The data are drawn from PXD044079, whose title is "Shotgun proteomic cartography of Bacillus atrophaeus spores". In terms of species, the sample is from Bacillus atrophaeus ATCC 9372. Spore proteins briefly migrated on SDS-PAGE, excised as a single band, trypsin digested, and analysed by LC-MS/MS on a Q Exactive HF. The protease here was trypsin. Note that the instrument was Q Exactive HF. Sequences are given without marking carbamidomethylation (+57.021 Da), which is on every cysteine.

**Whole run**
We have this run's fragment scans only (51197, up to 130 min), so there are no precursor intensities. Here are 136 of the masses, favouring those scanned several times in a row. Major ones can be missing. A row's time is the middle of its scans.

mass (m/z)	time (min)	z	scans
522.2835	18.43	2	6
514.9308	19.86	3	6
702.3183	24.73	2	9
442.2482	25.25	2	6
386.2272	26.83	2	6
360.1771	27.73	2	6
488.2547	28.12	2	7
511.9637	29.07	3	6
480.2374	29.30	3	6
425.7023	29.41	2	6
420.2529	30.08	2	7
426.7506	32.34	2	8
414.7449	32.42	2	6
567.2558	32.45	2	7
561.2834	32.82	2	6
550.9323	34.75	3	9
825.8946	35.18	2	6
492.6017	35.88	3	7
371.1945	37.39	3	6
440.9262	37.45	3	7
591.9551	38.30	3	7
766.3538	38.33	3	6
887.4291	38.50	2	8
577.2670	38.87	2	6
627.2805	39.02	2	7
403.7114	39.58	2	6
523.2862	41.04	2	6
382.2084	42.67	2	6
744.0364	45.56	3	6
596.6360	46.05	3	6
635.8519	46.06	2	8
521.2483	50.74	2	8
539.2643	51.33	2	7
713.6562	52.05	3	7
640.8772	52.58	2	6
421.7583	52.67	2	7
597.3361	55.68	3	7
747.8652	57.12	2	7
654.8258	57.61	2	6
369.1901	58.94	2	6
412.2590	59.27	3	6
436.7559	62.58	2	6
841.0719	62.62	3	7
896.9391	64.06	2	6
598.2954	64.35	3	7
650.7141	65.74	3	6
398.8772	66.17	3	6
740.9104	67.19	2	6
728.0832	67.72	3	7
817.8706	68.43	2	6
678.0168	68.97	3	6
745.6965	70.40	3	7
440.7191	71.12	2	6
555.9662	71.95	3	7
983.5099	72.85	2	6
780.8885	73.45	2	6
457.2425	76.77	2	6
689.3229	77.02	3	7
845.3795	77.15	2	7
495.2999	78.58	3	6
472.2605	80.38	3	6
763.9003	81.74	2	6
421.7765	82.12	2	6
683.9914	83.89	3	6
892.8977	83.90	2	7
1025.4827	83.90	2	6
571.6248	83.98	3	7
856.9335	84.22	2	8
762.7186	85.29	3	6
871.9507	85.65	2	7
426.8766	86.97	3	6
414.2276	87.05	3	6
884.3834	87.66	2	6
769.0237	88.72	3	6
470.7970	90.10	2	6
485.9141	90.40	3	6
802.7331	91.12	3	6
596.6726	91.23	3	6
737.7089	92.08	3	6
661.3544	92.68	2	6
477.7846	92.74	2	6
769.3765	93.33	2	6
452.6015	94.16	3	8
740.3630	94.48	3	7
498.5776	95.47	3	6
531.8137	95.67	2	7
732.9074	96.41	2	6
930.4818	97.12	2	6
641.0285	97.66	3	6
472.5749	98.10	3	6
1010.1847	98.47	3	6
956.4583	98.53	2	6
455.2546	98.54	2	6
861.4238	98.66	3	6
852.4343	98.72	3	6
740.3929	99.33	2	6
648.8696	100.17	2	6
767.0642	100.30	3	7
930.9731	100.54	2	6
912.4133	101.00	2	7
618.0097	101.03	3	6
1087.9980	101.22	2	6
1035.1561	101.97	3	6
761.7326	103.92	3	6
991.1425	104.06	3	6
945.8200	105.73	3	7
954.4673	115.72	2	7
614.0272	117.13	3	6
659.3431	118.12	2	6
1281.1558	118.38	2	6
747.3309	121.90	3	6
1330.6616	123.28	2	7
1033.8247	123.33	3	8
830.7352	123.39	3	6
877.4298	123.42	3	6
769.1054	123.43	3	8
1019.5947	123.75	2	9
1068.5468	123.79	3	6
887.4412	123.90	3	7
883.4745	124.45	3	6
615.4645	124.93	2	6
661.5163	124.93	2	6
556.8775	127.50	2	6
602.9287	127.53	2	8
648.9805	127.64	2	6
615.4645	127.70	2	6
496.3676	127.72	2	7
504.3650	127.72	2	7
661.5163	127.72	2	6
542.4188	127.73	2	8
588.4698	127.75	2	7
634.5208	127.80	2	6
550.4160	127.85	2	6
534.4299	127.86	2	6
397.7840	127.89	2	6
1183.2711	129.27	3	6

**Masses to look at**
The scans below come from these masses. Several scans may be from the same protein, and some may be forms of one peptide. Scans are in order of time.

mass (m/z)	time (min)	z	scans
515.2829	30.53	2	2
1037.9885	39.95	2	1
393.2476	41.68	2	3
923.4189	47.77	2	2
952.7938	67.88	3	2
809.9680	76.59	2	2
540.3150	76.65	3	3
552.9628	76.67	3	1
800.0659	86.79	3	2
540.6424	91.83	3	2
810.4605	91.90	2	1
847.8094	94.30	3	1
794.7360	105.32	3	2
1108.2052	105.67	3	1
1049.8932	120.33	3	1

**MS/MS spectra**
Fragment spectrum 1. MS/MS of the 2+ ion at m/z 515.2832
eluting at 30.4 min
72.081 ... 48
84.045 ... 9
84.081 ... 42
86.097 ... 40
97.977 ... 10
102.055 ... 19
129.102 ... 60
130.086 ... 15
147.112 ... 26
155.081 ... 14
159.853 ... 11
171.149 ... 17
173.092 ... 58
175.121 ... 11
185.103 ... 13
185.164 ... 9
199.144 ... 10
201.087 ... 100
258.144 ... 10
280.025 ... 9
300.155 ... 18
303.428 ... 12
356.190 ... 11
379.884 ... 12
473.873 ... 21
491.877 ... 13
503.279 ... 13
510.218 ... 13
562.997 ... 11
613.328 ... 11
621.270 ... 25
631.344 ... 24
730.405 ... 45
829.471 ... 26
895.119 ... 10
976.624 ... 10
Assigned peaks: 147.112 y(1)+, 503.279 y(4)+, 631.344 y(5)+, 730.405 y(6)+, 829.471 y(7)+, 201.087 b(2)+, 300.155 b(3)+, 129.102 y(1)-H2O+, 130.086 y(1)-NH3+, 258.144 y(2)-H2O+, 613.328 y(5)-H2O+, 173.092 a(2)+, 171.149 int(VV-CO), 199.144 int(VV), 356.190 int(VQQ), 72.081 immonium V, 84.045 immonium E-H2O, 84.081 immonium K-NH3, 102.055 immonium E
Shortlist:
1. AEVVQQVEK (confidence 99%)

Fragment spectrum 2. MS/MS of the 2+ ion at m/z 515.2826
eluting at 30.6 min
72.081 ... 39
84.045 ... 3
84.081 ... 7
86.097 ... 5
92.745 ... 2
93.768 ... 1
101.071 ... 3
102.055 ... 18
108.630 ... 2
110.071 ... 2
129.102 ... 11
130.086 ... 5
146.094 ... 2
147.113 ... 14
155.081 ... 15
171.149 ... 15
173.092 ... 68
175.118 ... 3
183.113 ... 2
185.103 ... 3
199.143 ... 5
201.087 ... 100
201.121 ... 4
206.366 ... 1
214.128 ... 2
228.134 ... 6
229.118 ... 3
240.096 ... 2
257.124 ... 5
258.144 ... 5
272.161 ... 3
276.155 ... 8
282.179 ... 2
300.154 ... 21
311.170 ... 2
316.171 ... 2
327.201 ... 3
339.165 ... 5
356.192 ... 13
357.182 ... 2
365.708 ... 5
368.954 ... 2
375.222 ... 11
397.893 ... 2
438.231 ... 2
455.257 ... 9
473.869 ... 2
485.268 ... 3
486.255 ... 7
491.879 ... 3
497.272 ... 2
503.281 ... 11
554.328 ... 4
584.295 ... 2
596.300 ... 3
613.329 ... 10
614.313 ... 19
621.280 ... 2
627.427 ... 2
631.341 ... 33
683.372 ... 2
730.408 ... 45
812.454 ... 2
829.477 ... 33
The same precursor as scan 1 and at about the same time. The peaks in common include that scan's b(2)+, b(3)+, y(1)+, y(4)+, y(5)+, y(6)+ and y(7)+.
Assigned peaks: 147.113 y(1)+, 276.155 y(2)+, 375.222 y(3)+, 503.281 y(4)+, 631.341 y(5)+, 316.171 y(5)++, 730.408 y(6)+, 365.708 y(6)++, 829.477 y(7)+, 201.087 b(2)+, 300.154 b(3)+, 129.102 y(1)-H2O+, 130.086 y(1)-NH3+, 258.144 y(2)-H2O+, 485.268 y(4)-H2O+, 486.255 y(4)-NH3+, 613.329 y(5)-H2O+, 614.313 y(5)-NH3+, 812.454 y(7)-NH3+, 173.092 a(2)+, 272.161 a(3)+, 171.149 int(VV-CO), 199.143 int(VV), 201.121 int(EV-CO), 228.134 int(VQ), 229.118 int(EV), 257.124 int(QQ), 327.201 int(VVQ), 356.192 int(VQQ), 455.257 int(VVQQ), 72.081 immonium V, 84.045 immonium E-H2O, 84.081 immonium K-NH3, 101.071 immonium Q, 102.055 immonium E
Shortlist:
1. AEVVQQVEK (confidence 99%)

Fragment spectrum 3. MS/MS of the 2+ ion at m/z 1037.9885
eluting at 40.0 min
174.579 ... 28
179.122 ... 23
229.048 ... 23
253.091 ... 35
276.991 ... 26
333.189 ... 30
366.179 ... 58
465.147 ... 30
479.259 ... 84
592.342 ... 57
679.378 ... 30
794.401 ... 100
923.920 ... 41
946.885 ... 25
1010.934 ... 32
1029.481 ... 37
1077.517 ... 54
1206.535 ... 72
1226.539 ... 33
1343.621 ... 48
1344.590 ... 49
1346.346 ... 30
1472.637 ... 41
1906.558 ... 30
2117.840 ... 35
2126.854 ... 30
Assigned peaks: 333.189 y(3)+, 1077.517 y(10)+, 1343.621 y(12)+, 1472.637 y(13)+, 1029.481 prec-NH3++
Shortlist:
1. TKEMLEHEVEASQTEGTR (confidence 60%)

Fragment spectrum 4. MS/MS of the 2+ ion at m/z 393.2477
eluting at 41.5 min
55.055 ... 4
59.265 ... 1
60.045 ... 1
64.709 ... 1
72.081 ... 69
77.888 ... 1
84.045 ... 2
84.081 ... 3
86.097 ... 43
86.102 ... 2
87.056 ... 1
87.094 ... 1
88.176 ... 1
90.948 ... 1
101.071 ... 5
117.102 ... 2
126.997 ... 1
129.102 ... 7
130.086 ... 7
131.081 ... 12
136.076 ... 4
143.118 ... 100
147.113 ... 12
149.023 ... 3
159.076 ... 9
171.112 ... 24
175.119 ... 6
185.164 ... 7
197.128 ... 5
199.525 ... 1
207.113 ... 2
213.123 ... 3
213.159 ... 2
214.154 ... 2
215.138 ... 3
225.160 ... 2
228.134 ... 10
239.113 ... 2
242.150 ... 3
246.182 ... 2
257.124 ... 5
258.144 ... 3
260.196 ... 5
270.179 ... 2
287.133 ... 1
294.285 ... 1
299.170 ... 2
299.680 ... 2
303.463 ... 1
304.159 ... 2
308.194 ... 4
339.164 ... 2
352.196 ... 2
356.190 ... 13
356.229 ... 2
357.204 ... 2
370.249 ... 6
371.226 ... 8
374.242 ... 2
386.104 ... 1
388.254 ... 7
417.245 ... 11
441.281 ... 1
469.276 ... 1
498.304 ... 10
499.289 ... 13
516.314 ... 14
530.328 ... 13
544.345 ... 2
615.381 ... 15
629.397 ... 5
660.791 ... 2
Assigned peaks: 147.113 y(1)+, 260.196 y(2)+, 388.254 y(3)+, 516.314 y(4)+, 615.381 y(5)+, 308.194 y(5)++, 171.112 b(2)+, 270.179 b(3)+, 129.102 y(1)-H2O+, 130.086 y(1)-NH3+, 371.226 y(3)-NH3+, 498.304 y(4)-H2O+, 499.289 y(4)-NH3+, 299.680 y(5)-NH3++, 143.118 a(2)+, 185.164 int(LV-CO), 213.159 int(LV), 214.154 int(QI-CO), 228.134 int(VQ), 242.150 int(QI), 257.124 int(QQ), 356.190 int(VQQ), 469.276 int(LVQQ), 72.081 immonium V, 84.045 immonium Q-NH3, 84.081 immonium K-NH3, 86.097 immonium L/I, 101.071 immonium Q
Shortlist:
1. GLVQQIK (confidence 99%)
Probably co-isolated: SAVLIER/2 at m/z 394.24, with 159.076 b(2)+, 175.119 y(1)+, 258.144 b(3)+, 304.159 y(2)+, 417.245 y(3)+, 530.328 y(4)+, 629.397 y(5)+

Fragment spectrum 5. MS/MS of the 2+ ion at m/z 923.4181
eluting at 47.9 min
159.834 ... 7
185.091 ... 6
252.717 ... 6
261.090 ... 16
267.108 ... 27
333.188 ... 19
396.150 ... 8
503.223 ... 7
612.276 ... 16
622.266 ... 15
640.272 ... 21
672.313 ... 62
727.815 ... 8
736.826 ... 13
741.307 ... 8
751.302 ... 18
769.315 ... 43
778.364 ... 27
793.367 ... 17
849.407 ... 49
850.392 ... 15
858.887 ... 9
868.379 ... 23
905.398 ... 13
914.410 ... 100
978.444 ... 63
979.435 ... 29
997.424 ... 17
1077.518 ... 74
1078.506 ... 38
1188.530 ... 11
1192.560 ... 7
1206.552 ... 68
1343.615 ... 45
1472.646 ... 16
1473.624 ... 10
Assigned peaks: 333.188 y(3)+, 778.364 y(7)+, 849.407 y(8)+, 978.444 y(9)+, 1077.518 y(10)+, 1206.552 y(11)+, 1343.615 y(12)+, 672.313 y(12)++, 1472.646 y(13)+, 736.826 y(13)++, 793.367 y(14)++, 858.887 y(15)++, 261.090 b(2)+, 503.223 b(4)+, 640.272 b(5)+, 769.315 b(6)+, 868.379 b(7)+, 997.424 b(8)+, 1188.530 y(11)-H2O+, 727.815 y(13)-H2O++, 622.266 b(5)-H2O+, 751.302 b(6)-H2O+, 850.392 b(7)-H2O+, 979.435 b(8)-H2O+, 612.276 a(5)+, 914.410 prec-H2O++, 267.108 int(EH), 396.150 int(EHE)
Shortlist:
1. EMLEHEVEASQTEGTR (confidence 99%)

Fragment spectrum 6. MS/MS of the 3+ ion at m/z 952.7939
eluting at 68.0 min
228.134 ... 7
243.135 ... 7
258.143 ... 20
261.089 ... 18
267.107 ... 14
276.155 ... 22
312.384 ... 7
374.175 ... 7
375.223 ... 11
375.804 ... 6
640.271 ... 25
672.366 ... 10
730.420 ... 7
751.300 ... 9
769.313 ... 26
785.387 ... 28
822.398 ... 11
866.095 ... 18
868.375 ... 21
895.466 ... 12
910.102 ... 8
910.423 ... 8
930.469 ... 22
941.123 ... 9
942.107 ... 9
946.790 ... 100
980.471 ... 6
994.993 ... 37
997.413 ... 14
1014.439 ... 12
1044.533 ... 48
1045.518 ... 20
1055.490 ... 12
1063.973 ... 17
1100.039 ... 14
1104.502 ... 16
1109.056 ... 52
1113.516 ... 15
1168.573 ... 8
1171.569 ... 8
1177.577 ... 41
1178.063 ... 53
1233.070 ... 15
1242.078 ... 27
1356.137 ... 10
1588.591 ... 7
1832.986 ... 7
Against scan 5, the neutral mass is about 1010.54 Da heavier. Recurring here: scan 5's b(2)+, b(5)+, b(6)+, b(7)+ and b(8)+. Moved by the same mass, divided by the ion's charge: that scan's y(12)++ to 1177.577 (y(21)++ here), y(13)++ to 1242.078 (y(22)++ here).
Assigned peaks: 276.155 y(2)+, 375.223 y(3)+, 730.420 y(6)+, 672.366 y(12)++, 930.469 y(17)++, 994.993 y(18)++, 1044.533 y(19)++, 1109.056 y(20)++, 1177.577 y(21)++, 1242.078 y(22)++, 866.095 y(23)+++, 261.089 b(2)+, 374.175 b(3)+, 640.271 b(5)+, 769.313 b(6)+, 868.375 b(7)+, 997.413 b(8)+, 1014.439 b(18)++, 1063.973 b(19)++, 1113.516 b(20)++, 258.143 y(2)-H2O+, 243.135 y(4)-H2O++, 1100.039 y(20)-H2O++, 1168.573 y(21)-H2O++, 751.300 b(6)-H2O+, 1104.502 b(20)-H2O++, 1233.070 b(22)-NH3++, 946.790 prec-H2O+++, 228.134 int(VQ), 267.107 int(EH)
Shortlist:
1. EMLEHEVEASQTEGTRAEVVQQVEK (confidence 99%)

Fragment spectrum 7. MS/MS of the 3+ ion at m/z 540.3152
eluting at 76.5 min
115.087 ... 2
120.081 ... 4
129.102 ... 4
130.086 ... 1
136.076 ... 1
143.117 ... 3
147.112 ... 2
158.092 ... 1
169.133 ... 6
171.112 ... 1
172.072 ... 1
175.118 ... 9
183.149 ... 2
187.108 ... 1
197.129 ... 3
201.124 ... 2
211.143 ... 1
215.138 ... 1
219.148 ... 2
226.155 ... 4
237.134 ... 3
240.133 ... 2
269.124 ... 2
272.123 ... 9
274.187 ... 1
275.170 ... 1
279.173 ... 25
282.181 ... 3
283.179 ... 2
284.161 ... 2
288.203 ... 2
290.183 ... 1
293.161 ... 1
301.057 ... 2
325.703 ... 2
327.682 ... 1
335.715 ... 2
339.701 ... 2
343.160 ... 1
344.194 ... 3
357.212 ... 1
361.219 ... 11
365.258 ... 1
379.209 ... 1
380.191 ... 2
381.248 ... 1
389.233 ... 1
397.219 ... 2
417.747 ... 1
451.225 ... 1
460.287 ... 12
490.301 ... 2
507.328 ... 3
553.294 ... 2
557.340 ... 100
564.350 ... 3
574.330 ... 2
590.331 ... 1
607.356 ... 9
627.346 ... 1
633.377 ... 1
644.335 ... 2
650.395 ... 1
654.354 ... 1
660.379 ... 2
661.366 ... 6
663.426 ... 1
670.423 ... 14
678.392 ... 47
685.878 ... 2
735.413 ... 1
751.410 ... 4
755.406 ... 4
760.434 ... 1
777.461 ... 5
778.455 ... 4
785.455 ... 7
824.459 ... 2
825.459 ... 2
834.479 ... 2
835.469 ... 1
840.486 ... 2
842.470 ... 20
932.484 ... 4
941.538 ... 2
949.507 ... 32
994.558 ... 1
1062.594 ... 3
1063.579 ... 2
Assigned peaks: 175.118 y(1)+, 274.187 y(2)+, 361.219 y(3)+, 460.287 y(4)+, 557.340 y(5)+, 279.173 y(5)++, 670.423 y(6)+, 335.715 y(6)++, 785.455 y(7)+, 842.470 y(8)+, 941.538 y(9)+, 172.072 b(2)+, 269.124 b(3)+, 397.219 b(4)+, 607.356 b(6)+, 678.392 b(7)+, 339.701 b(7)++, 777.461 b(8)+, 389.233 b(8)++, 834.479 b(9)+, 417.747 b(9)++, 949.507 b(10)+, 1062.594 b(11)+, 158.092 y(1)-NH3+, 344.194 y(3)-NH3+, 824.459 y(8)-H2O+, 994.558 y(10)-H2O+, 379.209 b(4)-H2O+, 380.191 b(4)-NH3+, 590.331 b(6)-NH3+, 660.379 b(7)-H2O+, 661.366 b(7)-NH3+, 760.434 b(8)-NH3+, 932.484 b(10)-NH3+, 650.395 a(7)+, 143.117 int(AV-CO), 169.133 int(PV-CO), 171.112 int(AV), 183.149 int(PI-CO), 187.108 int(VS), 197.129 int(PV), 211.143 int(PI), 226.155 int(PK), 272.123 int(VGD), 282.181 int(PIA), 284.161 int(PVS), 343.160 int(AVGD), 381.248 int(PIAV), 507.328 int(PKPIA), 553.294 int(PIAVGD)
Shortlist:
1. NGPKPIAVGDLPVSVR (confidence 99%)

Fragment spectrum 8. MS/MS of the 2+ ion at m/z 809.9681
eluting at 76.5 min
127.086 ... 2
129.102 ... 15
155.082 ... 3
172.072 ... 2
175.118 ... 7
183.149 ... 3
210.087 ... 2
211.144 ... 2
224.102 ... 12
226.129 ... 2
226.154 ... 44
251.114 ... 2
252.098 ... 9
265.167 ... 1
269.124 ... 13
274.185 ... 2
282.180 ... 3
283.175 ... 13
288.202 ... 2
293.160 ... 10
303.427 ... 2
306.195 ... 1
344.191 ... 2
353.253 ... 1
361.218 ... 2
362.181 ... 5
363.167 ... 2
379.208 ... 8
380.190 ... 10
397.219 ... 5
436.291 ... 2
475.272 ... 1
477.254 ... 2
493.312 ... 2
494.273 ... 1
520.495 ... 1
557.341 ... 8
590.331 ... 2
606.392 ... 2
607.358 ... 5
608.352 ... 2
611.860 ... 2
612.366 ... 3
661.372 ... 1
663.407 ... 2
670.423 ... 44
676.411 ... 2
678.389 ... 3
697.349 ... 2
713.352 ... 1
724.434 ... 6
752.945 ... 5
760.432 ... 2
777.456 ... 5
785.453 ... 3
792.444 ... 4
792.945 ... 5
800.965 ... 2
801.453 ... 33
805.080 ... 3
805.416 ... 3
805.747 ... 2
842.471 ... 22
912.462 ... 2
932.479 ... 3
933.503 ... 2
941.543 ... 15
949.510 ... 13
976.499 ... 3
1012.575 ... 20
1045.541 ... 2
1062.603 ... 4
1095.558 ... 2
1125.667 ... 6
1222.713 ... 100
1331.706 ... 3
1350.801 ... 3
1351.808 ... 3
The same neutral mass as scan 7, at another charge and at about the same time. The peaks in common include scan 7's y(1)+, y(2)+, y(3)+, y(5)+, y(6)+, y(7)+, y(8)+ and y(9)+.
Assigned peaks: 175.118 y(1)+, 274.185 y(2)+, 361.218 y(3)+, 557.341 y(5)+, 670.423 y(6)+, 785.453 y(7)+, 842.471 y(8)+, 941.543 y(9)+, 1012.575 y(10)+, 1125.667 y(11)+, 1222.713 y(12)+, 611.860 y(12)++, 1350.801 y(13)+, 724.434 y(14)++, 752.945 y(15)++, 172.072 b(2)+, 269.124 b(3)+, 397.219 b(4)+, 494.273 b(5)+, 607.358 b(6)+, 678.389 b(7)+, 777.456 b(8)+, 949.510 b(10)+, 1062.603 b(11)+, 344.191 y(3)-NH3+, 251.114 b(3)-H2O+, 252.098 b(3)-NH3+, 379.208 b(4)-H2O+, 380.190 b(4)-NH3+, 477.254 b(5)-NH3+, 590.331 b(6)-NH3+, 661.372 b(7)-NH3+, 760.432 b(8)-NH3+, 932.479 b(10)-NH3+, 800.965 prec-H2O++, 801.453 prec-NH3++, 127.086 int(GP-CO), 155.082 int(GP), 183.149 int(PI-CO), 211.144 int(PI), 226.154 int(PK), 282.180 int(PIA), 283.175 int(GPK), 436.291 int(PKPI), 606.392 int(PKPIAV), 612.366 y(12)++ 13C, 1351.808 y(13)+ 13C
Shortlist:
1. NGPKPIAVGDLPVSVR (confidence 99%)

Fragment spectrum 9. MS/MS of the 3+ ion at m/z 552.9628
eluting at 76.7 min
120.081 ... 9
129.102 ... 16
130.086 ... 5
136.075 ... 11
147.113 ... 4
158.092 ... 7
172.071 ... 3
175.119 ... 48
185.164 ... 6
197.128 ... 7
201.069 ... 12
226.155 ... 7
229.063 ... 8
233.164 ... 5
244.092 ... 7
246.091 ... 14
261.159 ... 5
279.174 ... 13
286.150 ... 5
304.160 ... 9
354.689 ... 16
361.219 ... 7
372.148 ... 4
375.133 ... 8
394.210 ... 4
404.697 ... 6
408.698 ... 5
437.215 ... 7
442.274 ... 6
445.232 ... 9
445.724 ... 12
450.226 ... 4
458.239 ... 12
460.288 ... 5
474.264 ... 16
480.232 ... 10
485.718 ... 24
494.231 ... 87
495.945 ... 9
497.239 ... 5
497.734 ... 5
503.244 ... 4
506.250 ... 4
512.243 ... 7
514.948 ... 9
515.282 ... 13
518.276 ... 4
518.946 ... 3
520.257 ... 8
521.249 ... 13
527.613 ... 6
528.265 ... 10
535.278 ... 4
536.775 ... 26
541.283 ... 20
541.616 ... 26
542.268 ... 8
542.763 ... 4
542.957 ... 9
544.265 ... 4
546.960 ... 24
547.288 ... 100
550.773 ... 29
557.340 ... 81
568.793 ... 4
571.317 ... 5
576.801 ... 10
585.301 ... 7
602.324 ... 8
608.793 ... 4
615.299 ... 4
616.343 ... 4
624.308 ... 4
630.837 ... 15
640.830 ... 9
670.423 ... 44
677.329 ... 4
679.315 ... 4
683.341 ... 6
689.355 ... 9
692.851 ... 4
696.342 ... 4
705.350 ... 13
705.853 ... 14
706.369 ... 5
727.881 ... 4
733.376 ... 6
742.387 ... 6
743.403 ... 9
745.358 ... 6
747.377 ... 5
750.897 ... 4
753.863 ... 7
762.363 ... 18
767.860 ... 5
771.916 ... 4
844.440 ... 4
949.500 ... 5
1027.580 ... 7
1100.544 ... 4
Relative to scan 7, the neutral mass is about 37.94 Da heavier. Shared peaks include scan 7's b(2)+, y(1)+, y(3)+, y(4)+, y(5)+, y(5)++ and y(6)+. Moved by the same mass: scan 7's b(11)+ to 1100.544.
Assigned peaks: 175.119 y(1)+, 361.219 y(3)+, 460.288 y(4)+, 557.340 y(5)+, 279.174 y(5)++, 670.423 y(6)+, 630.837 y(12)++, 743.403 y(14)++, 771.916 y(15)++, 514.948 y(15)+++, 172.071 b(2)+, 494.231 b(10)++, 1100.544 b(11)+, 550.773 b(11)++, 158.092 y(1)-NH3+, 442.274 y(4)-H2O+, 485.718 b(10)-NH3++, 683.341 b(14)-H2O++, 733.376 b(15)-NH3++, 546.960 prec-H2O+++, 547.288 prec-NH3+++, 197.128 int(PV), 226.155 int(PK), 515.282 y(15)+++ 13C
Shortlist:
1. NGPKPIAVGDLPVSVR, carrying a calcium ion in place of two protons (+37.947 Da) at an undetermined site (confidence 90%)

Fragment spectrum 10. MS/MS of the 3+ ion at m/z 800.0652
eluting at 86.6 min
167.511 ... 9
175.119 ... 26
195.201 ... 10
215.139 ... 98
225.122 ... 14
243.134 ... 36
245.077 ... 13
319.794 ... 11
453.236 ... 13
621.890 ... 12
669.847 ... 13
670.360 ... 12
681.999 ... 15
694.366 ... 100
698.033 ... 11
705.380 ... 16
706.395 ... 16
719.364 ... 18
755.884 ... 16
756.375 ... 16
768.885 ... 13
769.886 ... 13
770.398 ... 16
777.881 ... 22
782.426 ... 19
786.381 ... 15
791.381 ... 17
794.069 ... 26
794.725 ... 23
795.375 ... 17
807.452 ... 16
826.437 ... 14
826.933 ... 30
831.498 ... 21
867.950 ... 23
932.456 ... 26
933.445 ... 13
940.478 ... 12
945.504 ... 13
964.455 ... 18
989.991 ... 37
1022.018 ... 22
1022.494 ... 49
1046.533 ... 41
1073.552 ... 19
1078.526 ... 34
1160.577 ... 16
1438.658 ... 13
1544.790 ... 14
Assigned peaks: 175.119 y(1)+, 694.366 y(5)+, 807.452 y(6)+, 1073.552 y(8)+, 705.380 y(11)++, 769.886 y(12)++, 826.437 y(13)++, 1078.526 y(17)++, 243.134 b(2)+, 1046.533 y(17)-CH4SO++, 225.122 b(2)-H2O+, 453.236 b(4)-H2O+, 215.139 a(2)+, 794.069 prec-H2O+++, 245.077 int(DE)
Shortlist:
1. EILDEM(ox)LEAHKEHLPQFFR (confidence 99%)

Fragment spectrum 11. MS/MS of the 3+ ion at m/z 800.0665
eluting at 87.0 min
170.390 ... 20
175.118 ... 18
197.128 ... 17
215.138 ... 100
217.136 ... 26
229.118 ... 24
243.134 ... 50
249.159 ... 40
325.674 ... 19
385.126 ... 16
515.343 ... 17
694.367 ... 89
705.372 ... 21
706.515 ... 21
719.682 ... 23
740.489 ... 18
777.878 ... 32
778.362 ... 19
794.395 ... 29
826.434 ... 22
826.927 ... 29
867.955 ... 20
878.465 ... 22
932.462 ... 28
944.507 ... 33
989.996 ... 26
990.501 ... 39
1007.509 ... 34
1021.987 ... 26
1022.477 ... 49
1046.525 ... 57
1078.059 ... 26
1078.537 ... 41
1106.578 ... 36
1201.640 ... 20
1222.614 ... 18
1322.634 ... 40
The same precursor as scan 10 and at about the same time. Shared peaks include that scan's b(2)+, y(1)+, y(5)+, y(11)++, y(13)++ and y(17)++.
Assigned peaks: 175.118 y(1)+, 694.367 y(5)+, 944.507 y(7)+, 1201.640 y(9)+, 705.372 y(11)++, 826.434 y(13)++, 1021.987 y(16)++, 1078.537 y(17)++, 243.134 b(2)+, 1046.525 y(17)-CH4SO++, 215.138 a(2)+, 794.395 prec-NH3+++
Shortlist:
1. EILDEM(ox)LEAHKEHLPQFFR (confidence 90%)

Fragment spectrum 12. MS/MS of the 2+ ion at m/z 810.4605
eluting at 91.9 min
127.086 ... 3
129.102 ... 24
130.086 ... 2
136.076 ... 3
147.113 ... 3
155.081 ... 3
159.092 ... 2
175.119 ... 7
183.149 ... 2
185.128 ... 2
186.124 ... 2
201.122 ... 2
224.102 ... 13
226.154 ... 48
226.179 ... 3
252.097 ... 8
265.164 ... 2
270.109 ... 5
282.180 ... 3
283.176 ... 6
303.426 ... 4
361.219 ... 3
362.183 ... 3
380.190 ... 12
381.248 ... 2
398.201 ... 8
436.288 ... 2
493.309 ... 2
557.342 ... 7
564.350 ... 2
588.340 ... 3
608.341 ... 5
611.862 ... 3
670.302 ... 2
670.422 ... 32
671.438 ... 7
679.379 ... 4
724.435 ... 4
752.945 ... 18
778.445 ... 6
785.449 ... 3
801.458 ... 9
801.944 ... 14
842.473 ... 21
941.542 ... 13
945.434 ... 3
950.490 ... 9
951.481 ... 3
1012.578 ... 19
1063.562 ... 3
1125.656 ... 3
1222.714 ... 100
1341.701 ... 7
Compared with scan 7, this peptide measures about 0.98 Da heavier. Recurring here: that scan's y(1)+, y(3)+, y(5)+, y(6)+, y(7)+, y(8)+ and y(9)+. Moved by the same mass: that scan's b(3)+ to 270.109, b(4)+ to 398.201, b(6)+ to 608.341, b(7)+ to 679.379, b(8)+ to 778.445.
Assigned peaks: 175.119 y(1)+, 361.219 y(3)+, 557.342 y(5)+, 670.422 y(6)+, 785.449 y(7)+, 842.473 y(8)+, 941.542 y(9)+, 1012.578 y(10)+, 1125.656 y(11)+, 1222.714 y(12)+, 611.862 y(12)++, 724.435 y(14)++, 752.945 y(15)++, 270.109 b(3)+, 398.201 b(4)+, 608.341 b(6)+, 679.379 b(7)+, 778.445 b(8)+, 950.490 b(10)+, 252.097 b(3)-H2O+, 380.190 b(4)-H2O+, 801.458 prec-H2O++, 801.944 prec-NH3++, 127.086 int(GP-CO), 155.081 int(GP), 185.128 int(IA), 226.154 int(PK), 282.180 int(PIA), 283.176 int(GPK), 381.248 int(PIAV), 436.288 int(PKPI)
Shortlist:
1. N(deam)GPKPIAVGDLPVSVR (confidence 99%)

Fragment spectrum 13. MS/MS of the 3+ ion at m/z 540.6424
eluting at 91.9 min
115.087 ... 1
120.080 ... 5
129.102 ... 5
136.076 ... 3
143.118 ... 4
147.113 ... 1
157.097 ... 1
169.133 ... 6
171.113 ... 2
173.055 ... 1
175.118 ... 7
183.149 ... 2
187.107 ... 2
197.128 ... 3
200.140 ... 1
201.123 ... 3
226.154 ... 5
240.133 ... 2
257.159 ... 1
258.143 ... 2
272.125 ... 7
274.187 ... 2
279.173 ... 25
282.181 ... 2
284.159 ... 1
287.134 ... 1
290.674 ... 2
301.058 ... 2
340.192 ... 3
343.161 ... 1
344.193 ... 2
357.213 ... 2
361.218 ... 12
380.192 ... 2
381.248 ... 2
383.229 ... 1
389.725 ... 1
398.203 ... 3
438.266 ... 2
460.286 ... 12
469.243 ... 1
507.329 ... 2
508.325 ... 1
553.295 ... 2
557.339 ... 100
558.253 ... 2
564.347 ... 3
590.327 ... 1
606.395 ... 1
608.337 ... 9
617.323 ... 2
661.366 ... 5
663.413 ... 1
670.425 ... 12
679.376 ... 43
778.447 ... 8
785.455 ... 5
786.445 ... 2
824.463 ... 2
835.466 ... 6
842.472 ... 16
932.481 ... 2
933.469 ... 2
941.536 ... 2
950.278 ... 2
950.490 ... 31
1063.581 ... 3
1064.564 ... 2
The same neutral mass as scan 12, in a different charge state and at about the same time. Recurring here: scan 12's b(10)+, y(1)+, y(3)+, y(5)+, y(6)+, y(7)+, y(8)+ and y(9)+.
Assigned peaks: 175.118 y(1)+, 274.187 y(2)+, 361.218 y(3)+, 460.286 y(4)+, 557.339 y(5)+, 279.173 y(5)++, 670.425 y(6)+, 785.455 y(7)+, 842.472 y(8)+, 941.536 y(9)+, 173.055 b(2)+, 398.203 b(4)+, 608.337 b(6)+, 679.376 b(7)+, 340.192 b(7)++, 778.447 b(8)+, 389.725 b(8)++, 835.466 b(9)+, 950.490 b(10)+, 1063.581 b(11)+, 257.159 y(2)-NH3+, 344.193 y(3)-NH3+, 824.463 y(8)-H2O+, 380.192 b(4)-H2O+, 590.327 b(6)-H2O+, 661.366 b(7)-H2O+, 932.481 b(10)-H2O+, 933.469 b(10)-NH3+, 129.102 int(VG-CO), 143.118 int(AV-CO), 157.097 int(VG), 169.133 int(PV-CO), 171.113 int(AV), 187.107 int(VS), 197.128 int(PV), 226.154 int(PK), 272.125 int(VGD), 282.181 int(PIA), 284.159 int(PVS), 343.161 int(AVGD), 381.248 int(PIAV), 383.229 int(PVSV), 507.329 int(PKPIA), 553.295 int(PIAVGD), 606.395 int(PKPIAV)
Shortlist:
1. N(deam)GPKPIAVGDLPVSVR (confidence 99%)

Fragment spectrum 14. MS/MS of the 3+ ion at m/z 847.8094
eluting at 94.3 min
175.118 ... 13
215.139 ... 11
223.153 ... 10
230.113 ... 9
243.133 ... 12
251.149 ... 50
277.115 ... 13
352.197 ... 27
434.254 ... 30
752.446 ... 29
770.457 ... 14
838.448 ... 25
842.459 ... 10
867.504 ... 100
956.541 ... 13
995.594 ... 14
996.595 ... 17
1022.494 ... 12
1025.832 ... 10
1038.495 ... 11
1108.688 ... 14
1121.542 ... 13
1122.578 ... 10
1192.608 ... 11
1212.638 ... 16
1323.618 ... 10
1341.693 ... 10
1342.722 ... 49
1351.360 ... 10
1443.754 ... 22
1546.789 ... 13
Assigned peaks: 175.118 y(1)+, 770.457 y(6)+, 867.504 y(7)+, 434.254 y(7)++, 995.594 y(8)+, 1108.688 y(9)+, 752.446 y(13)++, 243.133 b(2)+, 1038.495 b(8)+, 1546.789 b(13)+, 215.139 a(2)+, 277.115 int(FE), 996.595 y(8)+ 13C
Shortlist:
1. ELFELYKDPNLAIKPPQLEKR (confidence 90%)

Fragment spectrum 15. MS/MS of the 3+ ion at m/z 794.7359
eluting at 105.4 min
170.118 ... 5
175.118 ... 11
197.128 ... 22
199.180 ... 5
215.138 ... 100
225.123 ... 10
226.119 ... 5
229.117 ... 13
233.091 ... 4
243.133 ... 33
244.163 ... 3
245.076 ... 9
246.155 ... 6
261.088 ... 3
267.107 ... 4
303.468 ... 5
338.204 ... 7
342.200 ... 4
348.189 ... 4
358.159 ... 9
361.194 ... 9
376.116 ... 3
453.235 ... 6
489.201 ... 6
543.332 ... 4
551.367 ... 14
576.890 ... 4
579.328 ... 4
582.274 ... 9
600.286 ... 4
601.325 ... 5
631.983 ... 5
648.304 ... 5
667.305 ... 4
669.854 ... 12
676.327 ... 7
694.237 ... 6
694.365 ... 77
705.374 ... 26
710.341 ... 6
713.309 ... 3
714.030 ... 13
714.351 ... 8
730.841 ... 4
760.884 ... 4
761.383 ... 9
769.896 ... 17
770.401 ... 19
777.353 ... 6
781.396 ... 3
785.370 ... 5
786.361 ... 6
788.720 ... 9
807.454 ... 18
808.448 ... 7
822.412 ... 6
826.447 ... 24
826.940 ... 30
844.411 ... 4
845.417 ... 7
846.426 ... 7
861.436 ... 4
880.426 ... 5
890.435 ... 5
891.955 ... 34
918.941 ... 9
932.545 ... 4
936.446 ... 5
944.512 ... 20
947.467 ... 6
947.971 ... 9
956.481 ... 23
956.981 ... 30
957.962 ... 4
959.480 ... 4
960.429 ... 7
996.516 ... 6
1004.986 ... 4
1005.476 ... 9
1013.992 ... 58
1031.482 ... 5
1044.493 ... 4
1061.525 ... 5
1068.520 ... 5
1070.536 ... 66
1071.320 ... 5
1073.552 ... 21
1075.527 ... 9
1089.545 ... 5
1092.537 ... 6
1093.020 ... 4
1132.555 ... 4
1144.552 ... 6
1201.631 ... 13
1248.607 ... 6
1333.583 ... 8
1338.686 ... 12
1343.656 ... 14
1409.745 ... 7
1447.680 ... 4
Relative to scan 10, this peptide measures about 15.99 Da lighter. Recurring here: that scan's b(2)+, y(1)+, y(5)+, y(6)+, y(8)+, y(11)++, y(12)++ and y(13)++. Moved by the same mass, divided by the ion's charge: scan 10's y(17)++ to 1070.536.
Assigned peaks: 175.118 y(1)+, 694.365 y(5)+, 807.454 y(6)+, 944.512 y(7)+, 1073.552 y(8)+, 1201.631 y(9)+, 601.325 y(9)++, 1338.686 y(10)+, 669.854 y(10)++, 1409.745 y(11)+, 705.374 y(11)++, 769.896 y(12)++, 826.447 y(13)++, 891.955 y(14)++, 956.481 y(15)++, 1013.992 y(16)++, 676.327 y(16)+++, 1070.536 y(17)++, 714.030 y(17)+++, 243.133 b(2)+, 600.286 b(5)+, 844.411 b(7)+, 1044.493 b(9)+, 760.884 y(12)-H2O++, 761.383 y(12)-NH3++, 947.467 y(15)-H2O++, 947.971 y(15)-NH3++, 1004.986 y(16)-H2O++, 1005.476 y(16)-NH3++, 1061.525 y(17)-H2O++, 225.123 b(2)-H2O+, 338.204 b(3)-H2O+, 453.235 b(4)-H2O+, 582.274 b(5)-H2O+, 713.309 b(6)-H2O+, 215.138 a(2)+, 788.720 prec-H2O+++, 226.119 int(PQ), 229.117 int(LD), 245.076 int(DE), 261.088 int(EM), 267.107 int(EH), 342.200 int(ILD), 358.159 int(LDE), 376.116 int(DEM), 489.201 int(LDEM), 770.401 y(12)++ 13C, 956.981 y(15)++ 13C
Shortlist:
1. EILDEMLEAHKEHLPQFFR (confidence 99%)

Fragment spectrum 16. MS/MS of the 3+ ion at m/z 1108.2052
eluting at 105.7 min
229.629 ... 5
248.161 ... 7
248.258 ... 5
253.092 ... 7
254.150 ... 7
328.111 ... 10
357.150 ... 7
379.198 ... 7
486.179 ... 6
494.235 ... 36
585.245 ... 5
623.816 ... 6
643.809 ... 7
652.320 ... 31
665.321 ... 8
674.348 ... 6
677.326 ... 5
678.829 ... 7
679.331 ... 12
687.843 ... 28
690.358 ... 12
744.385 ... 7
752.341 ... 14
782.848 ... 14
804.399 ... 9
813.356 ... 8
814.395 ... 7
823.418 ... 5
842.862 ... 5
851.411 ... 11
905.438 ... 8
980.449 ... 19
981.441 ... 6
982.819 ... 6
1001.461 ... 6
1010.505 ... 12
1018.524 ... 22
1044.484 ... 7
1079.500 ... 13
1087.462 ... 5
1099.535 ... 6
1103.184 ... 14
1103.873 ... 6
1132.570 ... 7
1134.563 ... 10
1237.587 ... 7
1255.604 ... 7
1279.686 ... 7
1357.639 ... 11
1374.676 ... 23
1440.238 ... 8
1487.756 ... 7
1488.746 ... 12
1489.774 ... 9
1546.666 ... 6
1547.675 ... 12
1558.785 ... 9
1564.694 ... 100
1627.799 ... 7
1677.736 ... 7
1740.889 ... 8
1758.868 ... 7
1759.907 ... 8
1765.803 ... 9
Assigned peaks: 248.161 y(2)+, 379.198 y(3)+, 752.341 y(6)+, 851.411 y(7)+, 980.449 y(8)+, 1237.587 y(11)+, 1564.694 y(14)+, 782.848 y(14)++, 253.092 b(2)+, 494.235 b(4)+, 690.358 b(6)+, 804.399 b(7)+, 905.438 b(8)+, 1018.524 b(9)+, 1132.570 b(10)+, 623.816 b(11)++, 652.320 b(12)++, 1374.676 b(13)+, 687.843 b(13)++, 1487.756 b(14)+, 744.385 b(14)++, 1558.785 b(15)+, 823.418 b(16)++, 1546.666 y(14)-H2O+, 1547.675 y(14)-NH3+, 643.809 b(12)-NH3++, 1357.639 b(13)-NH3+, 678.829 b(13)-H2O++, 679.331 b(13)-NH3++, 1627.799 b(16)-H2O+, 1740.889 b(17)-H2O+, 328.111 int(PDD), 357.150 int(NNGA), 486.179 int(PDDSA)
Shortlist:
1. HDIQPVNTINNGAIASIPDDSAVEVNCVMTK (confidence 99%)

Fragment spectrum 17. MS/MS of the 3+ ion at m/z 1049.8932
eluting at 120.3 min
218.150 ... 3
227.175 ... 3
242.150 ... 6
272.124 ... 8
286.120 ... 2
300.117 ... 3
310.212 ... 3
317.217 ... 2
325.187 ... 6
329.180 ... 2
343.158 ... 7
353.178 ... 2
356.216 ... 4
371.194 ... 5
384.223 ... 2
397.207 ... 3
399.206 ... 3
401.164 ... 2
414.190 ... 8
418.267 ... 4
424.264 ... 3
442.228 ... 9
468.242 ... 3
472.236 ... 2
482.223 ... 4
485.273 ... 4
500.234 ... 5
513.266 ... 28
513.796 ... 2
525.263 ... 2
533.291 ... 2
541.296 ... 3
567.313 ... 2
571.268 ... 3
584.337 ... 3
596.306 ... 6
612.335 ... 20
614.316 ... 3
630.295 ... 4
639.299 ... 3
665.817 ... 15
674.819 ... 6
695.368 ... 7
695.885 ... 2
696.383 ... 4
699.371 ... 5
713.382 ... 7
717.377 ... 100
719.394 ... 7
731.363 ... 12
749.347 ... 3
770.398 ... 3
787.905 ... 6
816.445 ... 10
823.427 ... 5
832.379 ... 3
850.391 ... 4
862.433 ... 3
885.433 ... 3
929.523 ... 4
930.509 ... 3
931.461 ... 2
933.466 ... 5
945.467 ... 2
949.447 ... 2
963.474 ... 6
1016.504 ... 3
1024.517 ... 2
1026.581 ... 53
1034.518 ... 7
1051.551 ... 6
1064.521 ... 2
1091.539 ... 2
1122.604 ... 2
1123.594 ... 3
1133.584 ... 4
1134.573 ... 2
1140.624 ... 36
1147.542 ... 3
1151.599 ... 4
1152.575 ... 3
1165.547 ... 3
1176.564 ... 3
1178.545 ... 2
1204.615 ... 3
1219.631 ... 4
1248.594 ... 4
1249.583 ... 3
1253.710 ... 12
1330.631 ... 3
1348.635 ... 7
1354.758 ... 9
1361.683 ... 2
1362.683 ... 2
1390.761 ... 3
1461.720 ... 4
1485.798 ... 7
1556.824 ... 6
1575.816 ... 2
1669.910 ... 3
Assigned peaks: 218.150 y(2)+, 317.217 y(3)+, 418.267 y(4)+, 533.291 y(5)+, 717.377 y(7)+, 816.445 y(8)+, 929.523 y(9)+, 1026.581 y(10)+, 513.796 y(10)++, 1140.624 y(11)+, 1253.710 y(12)+, 1354.758 y(13)+, 242.150 b(3)+, 371.194 b(4)+, 442.228 b(5)+, 513.266 b(6)+, 612.335 b(7)+, 713.382 b(8)+, 770.398 b(9)+, 885.433 b(10)+, 1176.564 b(12)+, 1348.635 b(14)+, 1461.720 b(15)+, 699.371 y(7)-H2O+, 1122.604 y(11)-H2O+, 1123.594 y(11)-NH3+, 353.178 b(4)-H2O+, 695.368 b(8)-H2O+, 1330.631 b(14)-H2O+, 485.273 a(6)+, 584.337 a(7)+, 227.175 int(LL), 272.124 int(AAE), 300.117 int(PSD), 310.212 int(PLV), 325.187 int(INP), 329.180 int(TIN), 343.158 int(AAEA), 401.164 int(PSDT), 500.234 int(PSDTV), 571.268 int(PSDTVA)
Shortlist:
1. VAAEAAVTGDYQTALLAM(ox)TINPLVPSDTVAK with an M+1 precursor (confidence 90%)

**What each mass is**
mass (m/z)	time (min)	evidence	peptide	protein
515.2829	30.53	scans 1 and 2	AEVVQQVEK	6-phospho-beta-glucosidase (A0ABM5M2X5)
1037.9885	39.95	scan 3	TKEMLEHEVEASQTEGTR (uncertain)	6-phospho-beta-glucosidase (A0ABM5M2X5), if the peptide is right
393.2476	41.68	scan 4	GLVQQIK	6-phospho-beta-glucosidase (A0ABM5M2X5)
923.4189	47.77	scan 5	EMLEHEVEASQTEGTR	6-phospho-beta-glucosidase (A0ABM5M2X5)
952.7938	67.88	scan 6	EMLEHEVEASQTEGTRAEVVQQVEK	6-phospho-beta-glucosidase (A0ABM5M2X5)
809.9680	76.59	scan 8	NGPKPIAVGDLPVSVR	6-phospho-beta-glucosidase (A0ABM5M2X5)
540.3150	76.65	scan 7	NGPKPIAVGDLPVSVR	6-phospho-beta-glucosidase (A0ABM5M2X5)
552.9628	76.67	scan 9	NGPKPIAVGDLPVSVR + a calcium ion in place of two protons (+37.947 Da) (site open)	6-phospho-beta-glucosidase (A0ABM5M2X5)
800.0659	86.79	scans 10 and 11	EILDEM(ox)LEAHKEHLPQFFR	6-phospho-beta-glucosidase (A0ABM5M2X5)
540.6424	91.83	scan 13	N(deam)GPKPIAVGDLPVSVR	6-phospho-beta-glucosidase (A0ABM5M2X5)
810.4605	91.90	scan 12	N(deam)GPKPIAVGDLPVSVR	6-phospho-beta-glucosidase (A0ABM5M2X5)
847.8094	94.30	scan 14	ELFELYKDPNLAIKPPQLEKR	6-phospho-beta-glucosidase (A0ABM5M2X5)
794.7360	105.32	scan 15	EILDEMLEAHKEHLPQFFR	6-phospho-beta-glucosidase (A0ABM5M2X5)
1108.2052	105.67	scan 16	HDIQPVNTINNGAIASIPDDSAVEVNCVMTK	6-phospho-beta-glucosidase (A0ABM5M2X5)
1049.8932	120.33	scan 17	VAAEAAVTGDYQTALLAM(ox)TINPLVPSDTVAK with an M+1 precursor	6-phospho-beta-glucosidase (A0ABM5M2X5)

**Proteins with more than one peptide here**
- Scans 1, 2, 4, 5, 6, 7, 8, 9, 10, 11, 12, 13, 14, 15, 16 and 17: 9 peptides of 6-phospho-beta-glucosidase (BATR1942_17235, A0ABM5M2X5). These scans cover residues 265-310, 331-384 and 389-438 of its 442 residues. Scan 3 may belong here too.